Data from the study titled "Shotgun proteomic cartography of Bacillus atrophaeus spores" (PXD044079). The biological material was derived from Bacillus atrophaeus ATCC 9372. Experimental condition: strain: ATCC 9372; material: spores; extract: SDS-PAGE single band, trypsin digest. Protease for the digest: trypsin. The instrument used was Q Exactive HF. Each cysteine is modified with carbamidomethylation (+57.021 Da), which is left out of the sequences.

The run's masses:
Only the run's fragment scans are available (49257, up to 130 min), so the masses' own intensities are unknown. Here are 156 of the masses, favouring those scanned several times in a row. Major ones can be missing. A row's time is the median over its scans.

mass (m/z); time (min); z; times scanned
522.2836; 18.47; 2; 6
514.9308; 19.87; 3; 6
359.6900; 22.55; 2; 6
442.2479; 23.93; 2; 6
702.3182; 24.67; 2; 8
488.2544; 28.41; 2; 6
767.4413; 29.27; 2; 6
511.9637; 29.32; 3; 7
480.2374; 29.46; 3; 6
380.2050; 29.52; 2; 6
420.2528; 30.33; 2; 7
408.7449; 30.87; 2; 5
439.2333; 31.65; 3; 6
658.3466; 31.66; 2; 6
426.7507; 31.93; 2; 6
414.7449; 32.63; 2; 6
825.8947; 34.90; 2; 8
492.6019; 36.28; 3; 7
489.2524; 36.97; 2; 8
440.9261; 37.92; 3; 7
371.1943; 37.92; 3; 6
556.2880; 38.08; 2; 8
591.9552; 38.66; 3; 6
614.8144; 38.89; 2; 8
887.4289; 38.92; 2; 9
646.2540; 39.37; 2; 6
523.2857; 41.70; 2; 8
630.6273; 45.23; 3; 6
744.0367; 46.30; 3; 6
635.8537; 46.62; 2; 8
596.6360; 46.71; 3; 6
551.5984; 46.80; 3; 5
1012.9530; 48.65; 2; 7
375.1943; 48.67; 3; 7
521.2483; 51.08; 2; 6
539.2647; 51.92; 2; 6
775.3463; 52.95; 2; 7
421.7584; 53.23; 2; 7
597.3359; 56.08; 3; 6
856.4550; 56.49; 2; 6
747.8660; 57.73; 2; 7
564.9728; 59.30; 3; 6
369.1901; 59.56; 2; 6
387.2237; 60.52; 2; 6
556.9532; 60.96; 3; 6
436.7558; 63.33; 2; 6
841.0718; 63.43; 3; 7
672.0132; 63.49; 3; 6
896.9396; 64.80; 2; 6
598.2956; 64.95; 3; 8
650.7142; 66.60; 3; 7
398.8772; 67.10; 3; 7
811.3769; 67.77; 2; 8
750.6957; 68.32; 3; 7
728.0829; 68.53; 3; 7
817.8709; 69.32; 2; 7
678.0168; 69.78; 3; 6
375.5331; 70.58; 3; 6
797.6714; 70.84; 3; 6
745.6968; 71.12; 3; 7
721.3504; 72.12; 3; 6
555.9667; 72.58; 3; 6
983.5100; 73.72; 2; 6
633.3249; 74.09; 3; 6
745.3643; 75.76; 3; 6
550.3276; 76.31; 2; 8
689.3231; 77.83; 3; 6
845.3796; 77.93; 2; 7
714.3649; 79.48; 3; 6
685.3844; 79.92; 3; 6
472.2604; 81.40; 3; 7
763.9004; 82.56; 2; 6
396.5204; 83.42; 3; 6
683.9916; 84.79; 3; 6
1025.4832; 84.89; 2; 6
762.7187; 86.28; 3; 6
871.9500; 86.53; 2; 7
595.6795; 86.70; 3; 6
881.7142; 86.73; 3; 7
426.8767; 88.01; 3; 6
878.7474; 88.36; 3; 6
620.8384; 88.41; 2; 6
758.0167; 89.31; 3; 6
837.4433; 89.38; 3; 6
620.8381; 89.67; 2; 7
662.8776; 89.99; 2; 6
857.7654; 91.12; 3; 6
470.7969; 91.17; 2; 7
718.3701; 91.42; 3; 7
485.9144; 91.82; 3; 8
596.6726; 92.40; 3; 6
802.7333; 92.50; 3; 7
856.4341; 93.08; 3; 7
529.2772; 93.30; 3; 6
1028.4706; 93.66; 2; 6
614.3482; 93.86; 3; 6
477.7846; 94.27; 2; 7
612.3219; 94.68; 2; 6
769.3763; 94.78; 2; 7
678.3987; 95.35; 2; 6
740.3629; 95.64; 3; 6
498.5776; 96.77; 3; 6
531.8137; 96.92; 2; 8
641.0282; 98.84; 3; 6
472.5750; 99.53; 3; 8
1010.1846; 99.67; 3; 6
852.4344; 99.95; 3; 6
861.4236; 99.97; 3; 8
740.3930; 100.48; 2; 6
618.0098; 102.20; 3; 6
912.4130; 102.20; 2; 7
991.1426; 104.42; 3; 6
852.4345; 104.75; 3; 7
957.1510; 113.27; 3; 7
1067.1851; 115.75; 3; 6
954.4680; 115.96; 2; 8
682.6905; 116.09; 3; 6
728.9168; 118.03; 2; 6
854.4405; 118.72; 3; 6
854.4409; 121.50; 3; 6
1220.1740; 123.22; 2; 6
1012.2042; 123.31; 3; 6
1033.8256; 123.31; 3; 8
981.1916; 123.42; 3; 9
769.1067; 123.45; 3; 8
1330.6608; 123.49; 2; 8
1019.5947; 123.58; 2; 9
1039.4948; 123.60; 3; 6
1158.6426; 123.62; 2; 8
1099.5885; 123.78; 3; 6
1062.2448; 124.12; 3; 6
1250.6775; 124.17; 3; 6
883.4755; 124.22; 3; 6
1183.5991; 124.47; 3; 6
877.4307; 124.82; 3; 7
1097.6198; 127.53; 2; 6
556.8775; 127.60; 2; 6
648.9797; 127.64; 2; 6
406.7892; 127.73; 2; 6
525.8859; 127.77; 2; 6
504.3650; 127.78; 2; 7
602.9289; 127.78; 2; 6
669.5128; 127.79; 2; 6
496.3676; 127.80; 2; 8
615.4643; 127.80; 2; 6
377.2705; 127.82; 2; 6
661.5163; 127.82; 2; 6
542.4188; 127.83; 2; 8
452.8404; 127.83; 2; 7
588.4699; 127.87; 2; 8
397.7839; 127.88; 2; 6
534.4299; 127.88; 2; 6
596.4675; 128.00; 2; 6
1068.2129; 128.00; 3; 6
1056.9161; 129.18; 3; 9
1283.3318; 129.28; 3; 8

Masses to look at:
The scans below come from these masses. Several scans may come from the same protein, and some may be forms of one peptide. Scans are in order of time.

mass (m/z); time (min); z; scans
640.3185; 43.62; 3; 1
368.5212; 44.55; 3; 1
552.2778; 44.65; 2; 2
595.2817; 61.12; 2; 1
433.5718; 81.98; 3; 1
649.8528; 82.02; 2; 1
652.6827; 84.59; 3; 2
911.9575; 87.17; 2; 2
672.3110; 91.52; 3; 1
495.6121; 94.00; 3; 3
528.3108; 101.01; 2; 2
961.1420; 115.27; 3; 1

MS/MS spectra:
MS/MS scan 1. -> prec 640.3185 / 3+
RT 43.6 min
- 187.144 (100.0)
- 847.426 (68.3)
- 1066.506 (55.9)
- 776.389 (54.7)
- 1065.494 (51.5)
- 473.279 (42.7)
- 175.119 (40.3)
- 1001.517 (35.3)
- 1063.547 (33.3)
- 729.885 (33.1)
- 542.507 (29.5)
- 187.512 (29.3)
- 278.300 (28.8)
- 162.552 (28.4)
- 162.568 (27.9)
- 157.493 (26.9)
Rank 1: no confident match

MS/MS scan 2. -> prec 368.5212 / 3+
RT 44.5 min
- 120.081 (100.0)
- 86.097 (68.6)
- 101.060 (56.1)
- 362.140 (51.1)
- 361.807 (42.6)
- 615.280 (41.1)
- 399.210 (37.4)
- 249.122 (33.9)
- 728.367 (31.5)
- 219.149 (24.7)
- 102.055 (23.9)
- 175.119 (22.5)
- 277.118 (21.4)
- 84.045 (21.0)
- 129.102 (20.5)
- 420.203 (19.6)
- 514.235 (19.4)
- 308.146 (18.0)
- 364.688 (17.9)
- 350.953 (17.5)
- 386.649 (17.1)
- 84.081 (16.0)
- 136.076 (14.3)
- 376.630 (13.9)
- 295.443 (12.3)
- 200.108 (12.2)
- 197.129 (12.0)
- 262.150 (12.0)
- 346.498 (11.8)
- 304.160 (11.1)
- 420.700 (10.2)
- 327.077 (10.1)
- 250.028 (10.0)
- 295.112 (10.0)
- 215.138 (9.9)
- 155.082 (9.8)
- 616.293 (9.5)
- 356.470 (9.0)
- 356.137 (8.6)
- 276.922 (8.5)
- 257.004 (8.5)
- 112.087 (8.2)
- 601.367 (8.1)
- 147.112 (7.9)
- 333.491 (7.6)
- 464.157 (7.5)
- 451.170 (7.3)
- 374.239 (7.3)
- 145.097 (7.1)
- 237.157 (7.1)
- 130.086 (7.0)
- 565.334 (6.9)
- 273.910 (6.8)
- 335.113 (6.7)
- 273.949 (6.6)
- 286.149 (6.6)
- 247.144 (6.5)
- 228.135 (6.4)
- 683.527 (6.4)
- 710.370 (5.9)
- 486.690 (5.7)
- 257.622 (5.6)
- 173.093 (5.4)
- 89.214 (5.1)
Rank 1: VFELTDHSR
ID confidence: 0.99
Other candidates: nothing close
Assigned peaks: 120.081 is immonium F, 86.097 is immonium L/I, 615.280 is y5, 399.210 is y3, 249.122 is int. FE-CO, 728.367 is y6, 219.149 is a2, 102.055 is immonium E, 175.119 is y1, 277.118 is int. FE, 84.045 is immonium E-H2O, 420.203 is y7-H2O 2+, 514.235 is y4, 308.146 is y5 2+, 364.688 is y6 2+, 200.108 is y3 2+, 197.129 is int. LT-H2O, 262.150 is y2, 420.700 is y7-NH3 2+, 215.138 is int. LT, 112.087 is immonium R-NH3, 247.144 is b2, 257.622 is y4 2+

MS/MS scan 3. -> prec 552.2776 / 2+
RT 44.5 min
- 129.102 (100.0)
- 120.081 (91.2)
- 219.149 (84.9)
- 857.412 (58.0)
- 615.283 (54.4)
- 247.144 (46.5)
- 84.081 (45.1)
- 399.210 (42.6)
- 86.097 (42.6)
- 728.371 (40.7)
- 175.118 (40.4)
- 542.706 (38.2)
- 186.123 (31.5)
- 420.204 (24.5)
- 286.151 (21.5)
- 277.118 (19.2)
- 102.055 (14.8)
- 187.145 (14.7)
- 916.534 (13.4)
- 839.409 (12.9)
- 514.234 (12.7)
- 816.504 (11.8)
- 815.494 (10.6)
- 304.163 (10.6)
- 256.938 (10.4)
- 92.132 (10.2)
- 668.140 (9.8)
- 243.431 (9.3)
The same neutral mass as scan 2, in a different charge state and at about the same time. Recurring here: that scan's b2, y1, y3, y4, y5 and y6.
Rank 1: VFELTDHSR
ID confidence: 0.99
Other candidates: nothing close
Assigned peaks: 120.081 is immonium F, 219.149 is a2, 857.412 is y7, 615.283 is y5, 247.144 is b2, 399.210 is y3, 86.097 is immonium L/I, 728.371 is y6, 175.118 is y1, 420.204 is y7-H2O 2+, 277.118 is int. FE, 102.055 is immonium E, 839.409 is y7-H2O, 514.234 is y4

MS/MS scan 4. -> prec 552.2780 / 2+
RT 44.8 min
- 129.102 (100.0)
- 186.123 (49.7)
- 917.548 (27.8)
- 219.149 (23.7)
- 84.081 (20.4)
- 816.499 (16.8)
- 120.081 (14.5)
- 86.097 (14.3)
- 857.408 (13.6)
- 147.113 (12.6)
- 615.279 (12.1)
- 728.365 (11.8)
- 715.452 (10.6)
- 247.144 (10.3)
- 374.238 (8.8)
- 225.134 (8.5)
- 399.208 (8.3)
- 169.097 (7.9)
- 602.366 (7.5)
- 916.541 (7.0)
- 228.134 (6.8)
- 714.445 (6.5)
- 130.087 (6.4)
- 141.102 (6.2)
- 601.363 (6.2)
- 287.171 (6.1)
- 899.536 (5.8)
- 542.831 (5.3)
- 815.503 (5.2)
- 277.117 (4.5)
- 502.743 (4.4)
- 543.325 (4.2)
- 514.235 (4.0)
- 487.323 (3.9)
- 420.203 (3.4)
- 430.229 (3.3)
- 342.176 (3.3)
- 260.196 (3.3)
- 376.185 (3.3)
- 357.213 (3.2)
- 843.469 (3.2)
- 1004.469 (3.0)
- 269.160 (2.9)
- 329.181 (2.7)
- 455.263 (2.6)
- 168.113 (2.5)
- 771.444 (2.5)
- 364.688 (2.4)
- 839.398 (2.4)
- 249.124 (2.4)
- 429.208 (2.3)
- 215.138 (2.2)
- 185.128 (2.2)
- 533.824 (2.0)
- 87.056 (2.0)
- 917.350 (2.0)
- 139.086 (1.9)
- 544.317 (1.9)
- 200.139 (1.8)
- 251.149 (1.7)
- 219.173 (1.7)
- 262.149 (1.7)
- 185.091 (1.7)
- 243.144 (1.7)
The same neutral mass as scan 2, in a different charge state and at about the same time. Recurring here: that scan's b2, y2, y3, y4, y5, y6 and y6 2+.
Rank 1: VFELTDHSR
ID confidence: 0.99
Other candidates: nothing close
Assigned peaks: 219.149 is a2, 120.081 is immonium F, 86.097 is immonium L/I, 857.408 is y7, 615.279 is y5, 728.365 is y6, 247.144 is b2, 399.208 is y3, 502.743 is y8 2+, 514.235 is y4, 420.203 is y7-H2O 2+, 376.185 is b3, 1004.469 is y8, 364.688 is y6 2+, 839.398 is y7-H2O, 429.208 is y7 2+, 262.149 is y2
Probably mixed in: GKTTLNINIK (2+), giving 147.113 is y1, 186.123 is b2, 260.196 is y2, 287.171 is b3, 374.238 is y3, 487.323 is y4, 601.363 is y5, 714.445 is y6, 916.541 is y8

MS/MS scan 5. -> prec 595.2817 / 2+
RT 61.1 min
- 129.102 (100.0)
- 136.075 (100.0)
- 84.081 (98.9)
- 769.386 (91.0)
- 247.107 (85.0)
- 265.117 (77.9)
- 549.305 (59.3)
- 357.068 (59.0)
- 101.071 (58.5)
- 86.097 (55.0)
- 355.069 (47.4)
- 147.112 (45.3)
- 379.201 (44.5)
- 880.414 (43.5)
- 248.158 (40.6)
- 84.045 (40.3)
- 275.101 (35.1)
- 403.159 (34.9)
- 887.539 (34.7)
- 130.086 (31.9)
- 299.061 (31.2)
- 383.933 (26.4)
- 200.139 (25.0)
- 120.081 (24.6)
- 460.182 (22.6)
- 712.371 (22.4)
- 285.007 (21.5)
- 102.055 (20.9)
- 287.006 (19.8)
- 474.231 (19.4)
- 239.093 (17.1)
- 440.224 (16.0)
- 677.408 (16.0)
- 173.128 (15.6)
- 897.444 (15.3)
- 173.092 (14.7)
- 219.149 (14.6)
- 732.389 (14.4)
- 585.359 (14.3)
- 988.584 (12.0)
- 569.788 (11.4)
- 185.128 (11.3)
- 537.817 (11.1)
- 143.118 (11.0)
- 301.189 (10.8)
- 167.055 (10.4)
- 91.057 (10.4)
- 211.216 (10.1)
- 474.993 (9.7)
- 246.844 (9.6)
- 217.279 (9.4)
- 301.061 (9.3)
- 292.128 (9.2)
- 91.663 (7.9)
Rank 1: EYQGYGIMTK
ID confidence: 0.99
Other candidates: nothing close
Assigned peaks: 129.102 is y1-H2O, 136.075 is immonium Y, 84.081 is immonium K-NH3, 769.386 is y7, 265.117 is a2, 549.305 is y5, 101.071 is immonium Q, 86.097 is immonium L/I, 147.112 is y1, 379.201 is y3, 880.414 is y8-NH3, 248.158 is y2, 84.045 is immonium E-H2O, 275.101 is b2-H2O, 403.159 is b3-H2O, 130.086 is y1-NH3, 460.182 is b4-H2O, 712.371 is y6, 102.055 is a1, 440.224 is y8-H2O 2+, 897.444 is y8, 292.128 is int. YQ

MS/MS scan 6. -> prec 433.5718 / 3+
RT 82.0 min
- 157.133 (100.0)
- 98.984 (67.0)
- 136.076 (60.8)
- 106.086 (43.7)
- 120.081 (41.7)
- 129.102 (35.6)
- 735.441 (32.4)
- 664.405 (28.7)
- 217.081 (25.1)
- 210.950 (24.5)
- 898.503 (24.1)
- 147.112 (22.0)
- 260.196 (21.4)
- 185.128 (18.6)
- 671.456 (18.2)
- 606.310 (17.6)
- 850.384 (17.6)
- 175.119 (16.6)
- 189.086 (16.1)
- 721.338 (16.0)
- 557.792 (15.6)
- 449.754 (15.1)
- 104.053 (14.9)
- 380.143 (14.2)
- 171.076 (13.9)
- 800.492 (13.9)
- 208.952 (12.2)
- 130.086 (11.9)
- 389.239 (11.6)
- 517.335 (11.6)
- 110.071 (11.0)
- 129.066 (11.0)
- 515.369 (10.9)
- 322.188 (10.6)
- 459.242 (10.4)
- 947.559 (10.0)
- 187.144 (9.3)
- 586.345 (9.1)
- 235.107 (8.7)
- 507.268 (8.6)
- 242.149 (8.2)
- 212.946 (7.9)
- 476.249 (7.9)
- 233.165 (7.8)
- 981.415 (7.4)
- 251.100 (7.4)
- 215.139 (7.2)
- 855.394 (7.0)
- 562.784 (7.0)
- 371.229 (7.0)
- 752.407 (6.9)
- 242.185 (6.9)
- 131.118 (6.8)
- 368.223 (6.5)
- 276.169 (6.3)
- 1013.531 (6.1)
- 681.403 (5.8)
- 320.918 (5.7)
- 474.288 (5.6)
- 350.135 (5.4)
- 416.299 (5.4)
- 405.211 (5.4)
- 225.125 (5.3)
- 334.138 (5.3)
Rank 1: ALTDYAFKELK
ID confidence: 0.99
Other candidates: nothing close
Assigned peaks: 157.133 is a2, 136.076 is immonium Y, 120.081 is immonium F, 129.102 is y1-H2O, 735.441 is y6, 664.405 is y5, 217.081 is int. TD, 898.503 is y7, 147.112 is y1, 260.196 is y2, 185.128 is b2, 189.086 is int. TD-CO, 557.792 is y9 2+, 449.754 is y7 2+, 380.143 is int. TDY, 130.086 is y1-NH3, 389.239 is y3, 517.335 is y4, 187.144 is int. LT-CO, 235.107 is int. YA, 507.268 is y8 2+, 476.249 is int. AFKE, 215.139 is int. LT, 371.229 is y3-H2O, 242.185 is y2-H2O, 368.223 is y6 2+, 276.169 is int. FK, 1013.531 is y8, 350.135 is int. DYA, 405.211 is int. FKE

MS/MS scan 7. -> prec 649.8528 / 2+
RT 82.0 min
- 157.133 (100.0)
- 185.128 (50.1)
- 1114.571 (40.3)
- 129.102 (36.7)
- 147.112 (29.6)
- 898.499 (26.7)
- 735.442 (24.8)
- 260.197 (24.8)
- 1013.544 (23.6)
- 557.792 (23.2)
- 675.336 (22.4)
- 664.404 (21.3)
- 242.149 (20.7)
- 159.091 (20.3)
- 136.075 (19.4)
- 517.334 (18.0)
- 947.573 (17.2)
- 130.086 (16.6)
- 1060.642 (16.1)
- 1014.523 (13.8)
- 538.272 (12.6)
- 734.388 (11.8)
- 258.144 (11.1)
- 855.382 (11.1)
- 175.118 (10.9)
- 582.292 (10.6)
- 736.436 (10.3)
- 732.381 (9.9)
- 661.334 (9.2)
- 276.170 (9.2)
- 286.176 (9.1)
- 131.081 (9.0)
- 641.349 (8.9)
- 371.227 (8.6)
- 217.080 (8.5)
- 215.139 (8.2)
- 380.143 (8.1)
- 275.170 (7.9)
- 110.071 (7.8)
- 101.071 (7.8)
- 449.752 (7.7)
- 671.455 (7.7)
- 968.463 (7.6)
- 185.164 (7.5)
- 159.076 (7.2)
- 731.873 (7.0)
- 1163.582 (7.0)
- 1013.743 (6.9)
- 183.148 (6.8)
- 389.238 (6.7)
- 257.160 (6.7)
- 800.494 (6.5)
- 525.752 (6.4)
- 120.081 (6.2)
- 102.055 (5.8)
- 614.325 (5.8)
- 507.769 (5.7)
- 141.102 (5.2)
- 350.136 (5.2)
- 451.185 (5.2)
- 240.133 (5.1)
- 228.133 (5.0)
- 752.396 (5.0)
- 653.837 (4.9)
The same neutral mass as scan 6, at another charge and at about the same time. Shared peaks include that scan's y3, y4, y5, y6, y7, y7 2+, y8 and y9 2+.
Rank 1: ALTDYAFKELK
ID confidence: 0.99
Other candidates: nothing close
Assigned peaks: 157.133 is a2, 185.128 is b2, 1114.571 is y9, 129.102 is y1-H2O, 147.112 is y1, 898.499 is y7, 735.442 is y6, 260.197 is y2, 1013.544 is y8, 557.792 is y9 2+, 664.404 is y5, 136.075 is immonium Y, 517.334 is y4, 130.086 is y1-NH3, 258.144 is int. KE, 276.170 is int. FK, 286.176 is b3, 641.349 is parent-NH3 2+, 371.227 is y3-H2O, 217.080 is int. TD, 215.139 is int. LT, 380.143 is int. TDY, 449.752 is y7 2+, 389.238 is y3, 120.081 is immonium F, 102.055 is immonium E, 614.325 is y10 2+, 350.136 is int. DYA, 451.185 is int. TDYA, 240.133 is int. KE-H2O

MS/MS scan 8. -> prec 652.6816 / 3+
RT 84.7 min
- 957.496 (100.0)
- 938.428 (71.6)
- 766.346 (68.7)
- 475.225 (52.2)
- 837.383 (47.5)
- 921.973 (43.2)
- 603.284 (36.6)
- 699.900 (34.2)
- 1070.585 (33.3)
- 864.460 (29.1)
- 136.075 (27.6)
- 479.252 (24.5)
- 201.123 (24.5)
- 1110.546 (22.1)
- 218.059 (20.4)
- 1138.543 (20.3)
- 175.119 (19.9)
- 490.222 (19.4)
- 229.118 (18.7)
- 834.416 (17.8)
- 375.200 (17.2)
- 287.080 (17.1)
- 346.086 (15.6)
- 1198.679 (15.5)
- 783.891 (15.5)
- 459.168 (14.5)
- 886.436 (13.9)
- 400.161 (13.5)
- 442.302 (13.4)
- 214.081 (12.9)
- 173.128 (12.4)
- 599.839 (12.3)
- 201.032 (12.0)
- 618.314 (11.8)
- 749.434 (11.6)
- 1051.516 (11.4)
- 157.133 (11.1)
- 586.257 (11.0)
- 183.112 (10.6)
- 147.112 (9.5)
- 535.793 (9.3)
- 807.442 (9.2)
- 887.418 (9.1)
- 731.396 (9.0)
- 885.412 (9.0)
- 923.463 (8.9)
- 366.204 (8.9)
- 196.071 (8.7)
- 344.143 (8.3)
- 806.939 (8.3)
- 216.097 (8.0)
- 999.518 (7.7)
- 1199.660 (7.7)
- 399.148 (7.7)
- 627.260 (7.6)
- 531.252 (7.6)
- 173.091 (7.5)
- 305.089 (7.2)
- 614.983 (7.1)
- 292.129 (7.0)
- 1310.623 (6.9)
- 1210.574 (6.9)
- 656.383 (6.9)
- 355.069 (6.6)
Rank 1: IDDDVSLKLPELKDAER
ID confidence: 0.99
Other candidates: nothing close
Assigned peaks: 957.496 is y8, 921.973 is y16 2+, 699.900 is y12 2+, 1070.585 is y9, 864.460 is y15 2+, 479.252 is y8 2+, 201.123 is a2, 175.119 is y1, 490.222 is y4, 229.118 is b2, 375.200 is y3, 346.086 is int. DDD, 1198.679 is y10, 459.168 is b4, 886.436 is b8, 442.302 is int. SLKL, 599.839 is y10 2+, 618.314 is y5, 749.434 is y13 2+, 535.793 is y9 2+, 807.442 is y14 2+ isotope, 731.396 is y6, 366.204 is y6 2+, 344.143 is b3, 806.939 is y14 2+, 999.518 is b9, 627.260 is b6-H2O, 614.983 is y16 3+, 656.383 is y11 2+
Probably mixed in: GCSIINTASITAYQGNER (3+), giving 218.059 is b2, 305.089 is b3, 475.225 is y4, 603.284 is y5, 766.346 is y6, 837.383 is y7, 938.428 is y8, 1051.516 is y9, 1138.543 is y10, 1310.623 is y12

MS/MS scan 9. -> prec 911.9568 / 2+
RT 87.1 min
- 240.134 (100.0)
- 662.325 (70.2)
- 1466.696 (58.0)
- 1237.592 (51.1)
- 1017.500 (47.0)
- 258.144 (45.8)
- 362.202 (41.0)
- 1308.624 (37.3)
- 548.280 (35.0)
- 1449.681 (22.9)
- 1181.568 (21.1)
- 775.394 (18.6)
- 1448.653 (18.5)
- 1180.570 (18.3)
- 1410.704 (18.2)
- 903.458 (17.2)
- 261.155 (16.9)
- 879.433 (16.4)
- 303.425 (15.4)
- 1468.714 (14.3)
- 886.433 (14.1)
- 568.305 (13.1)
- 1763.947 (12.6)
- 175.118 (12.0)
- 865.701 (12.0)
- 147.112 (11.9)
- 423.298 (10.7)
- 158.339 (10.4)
Rank 1: GSIVGTAGYNQINWTNK
ID confidence: 0.99
Other candidates: nothing close
Assigned peaks: 240.134 is b3-H2O, 662.325 is y5, 1466.696 is y13, 1237.592 is y10, 1017.500 is y8, 258.144 is b3, 362.202 is y3, 1308.624 is y11, 548.280 is y4, 1449.681 is y13-NH3, 1181.568 is y9 isotope, 1180.570 is y9, 903.458 is y7, 261.155 is y2, 886.433 is y7-NH3, 568.305 is b7-H2O, 147.112 is y1

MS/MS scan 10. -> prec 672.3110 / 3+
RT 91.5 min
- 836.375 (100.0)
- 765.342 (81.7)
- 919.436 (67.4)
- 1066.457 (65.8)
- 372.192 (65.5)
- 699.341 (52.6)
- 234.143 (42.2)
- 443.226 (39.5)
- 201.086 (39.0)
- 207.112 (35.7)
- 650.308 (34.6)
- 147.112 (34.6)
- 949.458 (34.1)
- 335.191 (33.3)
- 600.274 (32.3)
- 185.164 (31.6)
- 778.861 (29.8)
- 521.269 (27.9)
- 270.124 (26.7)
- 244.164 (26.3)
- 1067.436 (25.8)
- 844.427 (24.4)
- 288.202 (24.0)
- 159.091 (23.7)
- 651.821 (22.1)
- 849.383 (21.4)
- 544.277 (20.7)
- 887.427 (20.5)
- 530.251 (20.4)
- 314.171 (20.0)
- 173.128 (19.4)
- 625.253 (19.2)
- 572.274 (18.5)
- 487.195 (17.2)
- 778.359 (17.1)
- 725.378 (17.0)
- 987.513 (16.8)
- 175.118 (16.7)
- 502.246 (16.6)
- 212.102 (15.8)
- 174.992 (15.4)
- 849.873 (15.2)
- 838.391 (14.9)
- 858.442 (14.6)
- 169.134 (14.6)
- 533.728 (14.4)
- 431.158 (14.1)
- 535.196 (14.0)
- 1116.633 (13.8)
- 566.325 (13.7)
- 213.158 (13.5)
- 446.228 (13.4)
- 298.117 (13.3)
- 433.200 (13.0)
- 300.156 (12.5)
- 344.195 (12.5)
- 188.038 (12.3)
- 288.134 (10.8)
Rank 1: YADHIVYGM(ox)LADEWTSK
ID confidence: 0.99
Other candidates: nothing close
Assigned peaks: 836.375 is y7, 765.342 is y6, 919.436 is b8, 1066.457 is b9, 699.341 is b6, 234.143 is y2, 207.112 is a2, 650.308 is y5, 147.112 is y1, 949.458 is y8, 335.191 is y3, 600.274 is b5, 185.164 is int. IV-CO, 521.269 is y4, 270.124 is int. WT-H2O, 159.091 is immonium W, 487.195 is b4, 533.728 is b9 2+, 213.158 is int. IV, 300.156 is int. LAD, 288.134 is int. WT

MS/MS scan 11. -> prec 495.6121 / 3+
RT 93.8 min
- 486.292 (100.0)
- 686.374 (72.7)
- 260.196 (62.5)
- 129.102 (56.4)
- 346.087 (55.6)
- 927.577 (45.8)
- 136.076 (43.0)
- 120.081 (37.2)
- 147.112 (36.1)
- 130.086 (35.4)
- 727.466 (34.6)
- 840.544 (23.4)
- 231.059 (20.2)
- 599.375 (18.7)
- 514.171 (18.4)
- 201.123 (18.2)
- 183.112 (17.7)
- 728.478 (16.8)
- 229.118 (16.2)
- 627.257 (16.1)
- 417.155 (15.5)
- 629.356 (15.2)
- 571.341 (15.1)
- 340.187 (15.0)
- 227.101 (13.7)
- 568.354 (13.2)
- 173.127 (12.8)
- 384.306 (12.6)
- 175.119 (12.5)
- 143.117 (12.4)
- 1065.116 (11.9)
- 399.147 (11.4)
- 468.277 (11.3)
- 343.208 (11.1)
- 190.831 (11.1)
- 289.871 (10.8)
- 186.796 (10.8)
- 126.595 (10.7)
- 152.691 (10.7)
Relative to scan 8, this peptide measures about 471.21 Da lighter. The peaks in common include scan 8's b2. Shifted by that mass, divided by the ion's charge: scan 8's y8 to 486.292 (y4 here), y9 to 599.375 (y5 here), y10 to 727.466 (y6 here), y14 2+ to 571.341 (y10 2+ here), y16 2+ to 686.374 (y12 2+ here).
Rank 1: IDDDVSLKLPELK
ID confidence: 0.99
Other candidates: nothing close
Assigned peaks: 486.292 is y4, 686.374 is y12 2+, 260.196 is y2, 129.102 is y1-H2O, 346.087 is int. DDD, 927.577 is y8, 147.112 is y1, 130.086 is y1-NH3, 727.466 is y6, 840.544 is y7, 231.059 is int. DD, 599.375 is y5, 201.123 is a2, 229.118 is b2, 627.257 is b6-H2O, 571.341 is y10 2+, 340.187 is int. LPE, 227.101 is int. PE, 468.277 is y4-H2O

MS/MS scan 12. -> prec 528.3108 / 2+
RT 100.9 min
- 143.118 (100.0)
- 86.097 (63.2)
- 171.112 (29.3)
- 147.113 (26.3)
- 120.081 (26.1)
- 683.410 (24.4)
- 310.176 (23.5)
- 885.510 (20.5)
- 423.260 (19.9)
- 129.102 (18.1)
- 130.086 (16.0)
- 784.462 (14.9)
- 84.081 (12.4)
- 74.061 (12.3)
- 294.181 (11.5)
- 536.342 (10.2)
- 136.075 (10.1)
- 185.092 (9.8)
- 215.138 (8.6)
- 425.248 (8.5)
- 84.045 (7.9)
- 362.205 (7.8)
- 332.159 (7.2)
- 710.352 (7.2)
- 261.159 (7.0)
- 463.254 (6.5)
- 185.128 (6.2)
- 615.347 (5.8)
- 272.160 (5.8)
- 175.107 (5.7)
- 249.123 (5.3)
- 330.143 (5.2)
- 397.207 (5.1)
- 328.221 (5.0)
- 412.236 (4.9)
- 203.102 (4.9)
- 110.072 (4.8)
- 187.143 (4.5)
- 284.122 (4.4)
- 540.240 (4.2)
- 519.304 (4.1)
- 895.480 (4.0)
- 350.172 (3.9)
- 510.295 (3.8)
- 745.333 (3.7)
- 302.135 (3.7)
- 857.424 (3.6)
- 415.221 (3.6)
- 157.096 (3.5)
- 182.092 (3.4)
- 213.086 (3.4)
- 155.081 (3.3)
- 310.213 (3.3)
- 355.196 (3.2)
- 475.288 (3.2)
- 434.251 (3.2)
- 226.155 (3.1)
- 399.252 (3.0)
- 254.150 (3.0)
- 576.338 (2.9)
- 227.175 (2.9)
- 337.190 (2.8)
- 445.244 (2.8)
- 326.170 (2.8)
Rank 1: GLTTFILYK
ID confidence: 0.99
Other candidates: nothing close
Assigned peaks: 143.118 is a2, 86.097 is immonium L/I, 171.112 is b2, 147.113 is y1, 120.081 is immonium F, 683.410 is y5, 310.176 is y2, 885.510 is y7, 423.260 is y3, 129.102 is y1-H2O, 130.086 is y1-NH3, 784.462 is y6, 84.081 is immonium K-NH3, 74.061 is immonium T, 536.342 is y4, 136.075 is immonium Y, 185.092 is int. TT-H2O, 215.138 is int. LT, 362.205 is int. TFI, 332.159 is int. TTF-H2O, 261.159 is int. FI, 463.254 is int. LTTF, 615.347 is b6-H2O, 272.160 is b3, 175.107 is int. TT-CO, 249.123 is int. TF, 203.102 is int. TT, 187.143 is int. LT-CO, 519.304 is parent-H2O 2+, 350.172 is int. TTF, 355.196 is b4-H2O, 475.288 is int. TFIL, 434.251 is y7-H2O 2+, 254.150 is b3-H2O, 227.175 is int. IL

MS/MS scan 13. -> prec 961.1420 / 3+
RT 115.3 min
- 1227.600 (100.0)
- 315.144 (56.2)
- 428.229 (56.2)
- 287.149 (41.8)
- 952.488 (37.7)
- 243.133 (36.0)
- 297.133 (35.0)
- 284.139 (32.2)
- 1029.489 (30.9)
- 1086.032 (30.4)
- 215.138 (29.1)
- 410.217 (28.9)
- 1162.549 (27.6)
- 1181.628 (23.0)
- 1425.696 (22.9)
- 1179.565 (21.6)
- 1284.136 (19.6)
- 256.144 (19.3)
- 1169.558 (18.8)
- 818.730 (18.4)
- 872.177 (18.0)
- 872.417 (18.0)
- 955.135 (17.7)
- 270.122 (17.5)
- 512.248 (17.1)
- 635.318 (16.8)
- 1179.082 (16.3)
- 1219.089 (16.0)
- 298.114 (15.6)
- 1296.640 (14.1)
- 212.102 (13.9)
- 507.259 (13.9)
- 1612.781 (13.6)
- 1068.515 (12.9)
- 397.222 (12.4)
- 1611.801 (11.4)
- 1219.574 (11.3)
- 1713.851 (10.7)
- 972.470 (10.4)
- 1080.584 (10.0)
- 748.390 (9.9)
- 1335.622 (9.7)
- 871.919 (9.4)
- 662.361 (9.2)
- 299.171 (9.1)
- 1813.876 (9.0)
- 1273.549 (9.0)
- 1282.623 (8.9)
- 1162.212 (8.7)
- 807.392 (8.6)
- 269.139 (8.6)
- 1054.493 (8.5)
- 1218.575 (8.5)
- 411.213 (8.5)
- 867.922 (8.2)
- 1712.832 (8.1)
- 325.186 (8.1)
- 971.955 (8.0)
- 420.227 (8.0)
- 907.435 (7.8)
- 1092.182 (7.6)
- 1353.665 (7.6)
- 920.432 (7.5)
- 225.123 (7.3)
Rank 1: QWLPWLDETTSVEDTKGFIQSCLK
ID confidence: 0.99
Other candidates: nothing close
Assigned peaks: 1227.600 is y21 2+, 315.144 is b2, 428.229 is b3, 287.149 is a2, 952.488 is y8, 297.133 is b2-H2O, 284.139 is int. PW, 1029.489 is y18 2+, 1086.032 is y19 2+, 410.217 is b3-H2O, 1181.628 is y10, 1425.696 is y12, 1179.565 is b20-NH3 2+, 1284.136 is y22 2+, 256.144 is int. PW-CO, 1169.558 is b9, 818.730 is y21 3+, 955.135 is parent-H2O 3+, 512.248 is int. PWLD, 635.318 is y5, 1179.082 is y20 2+, 1219.089 is y21-NH3 2+, 298.114 is b2-NH3, 1296.640 is y11, 507.259 is y4, 1068.515 is b8, 397.222 is int. WLP, 1611.801 is y14, 1080.584 is y9, 748.390 is y6, 1813.876 is y16, 1218.575 is y21-H2O 2+, 1712.832 is y15, 420.227 is y3

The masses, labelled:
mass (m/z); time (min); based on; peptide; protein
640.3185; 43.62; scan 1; unlabelled; -
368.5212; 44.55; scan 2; VFELTDHSR; Ribosomal-protein-serine N-acetyltransferase (A0ABM5LT43)
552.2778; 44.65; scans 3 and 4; VFELTDHSR; Ribosomal-protein-serine N-acetyltransferase (A0ABM5LT43)
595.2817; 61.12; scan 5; EYQGYGIMTK; Ribosomal-protein-serine N-acetyltransferase (A0ABM5LT43)
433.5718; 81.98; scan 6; ALTDYAFKELK; Ribosomal-protein-serine N-acetyltransferase (A0ABM5LT43)
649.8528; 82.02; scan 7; ALTDYAFKELK; Ribosomal-protein-serine N-acetyltransferase (A0ABM5LT43)
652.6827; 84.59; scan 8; IDDDVSLKLPELKDAER; Ribosomal-protein-serine N-acetyltransferase (A0ABM5LT43)
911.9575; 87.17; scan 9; GSIVGTAGYNQINWTNK; Ribosomal-protein-serine N-acetyltransferase (A0ABM5LT43)
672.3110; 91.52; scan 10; YADHIVYGM(ox)LADEWTSK; Ribosomal-protein-serine N-acetyltransferase (A0ABM5LT43)
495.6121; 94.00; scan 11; IDDDVSLKLPELK; Ribosomal-protein-serine N-acetyltransferase (A0ABM5LT43)
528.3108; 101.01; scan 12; GLTTFILYK; Ribosomal-protein-serine N-acetyltransferase (A0ABM5LT43)
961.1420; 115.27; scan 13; QWLPWLDETTSVEDTKGFIQSCLK; Ribosomal-protein-serine N-acetyltransferase (A0ABM5LT43)

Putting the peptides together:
- Scans 2, 3, 4, 5, 6, 7, 8, 9, 10, 11, 12 and 13: 9 peptides of Ribosomal-protein-serine N-acetyltransferase (BATR1942_00425, A0ABM5LT43). These scans cover residues 6-31, 36-59, 66-91, 102-111, 115-125 and 165-181 of its 181 residues.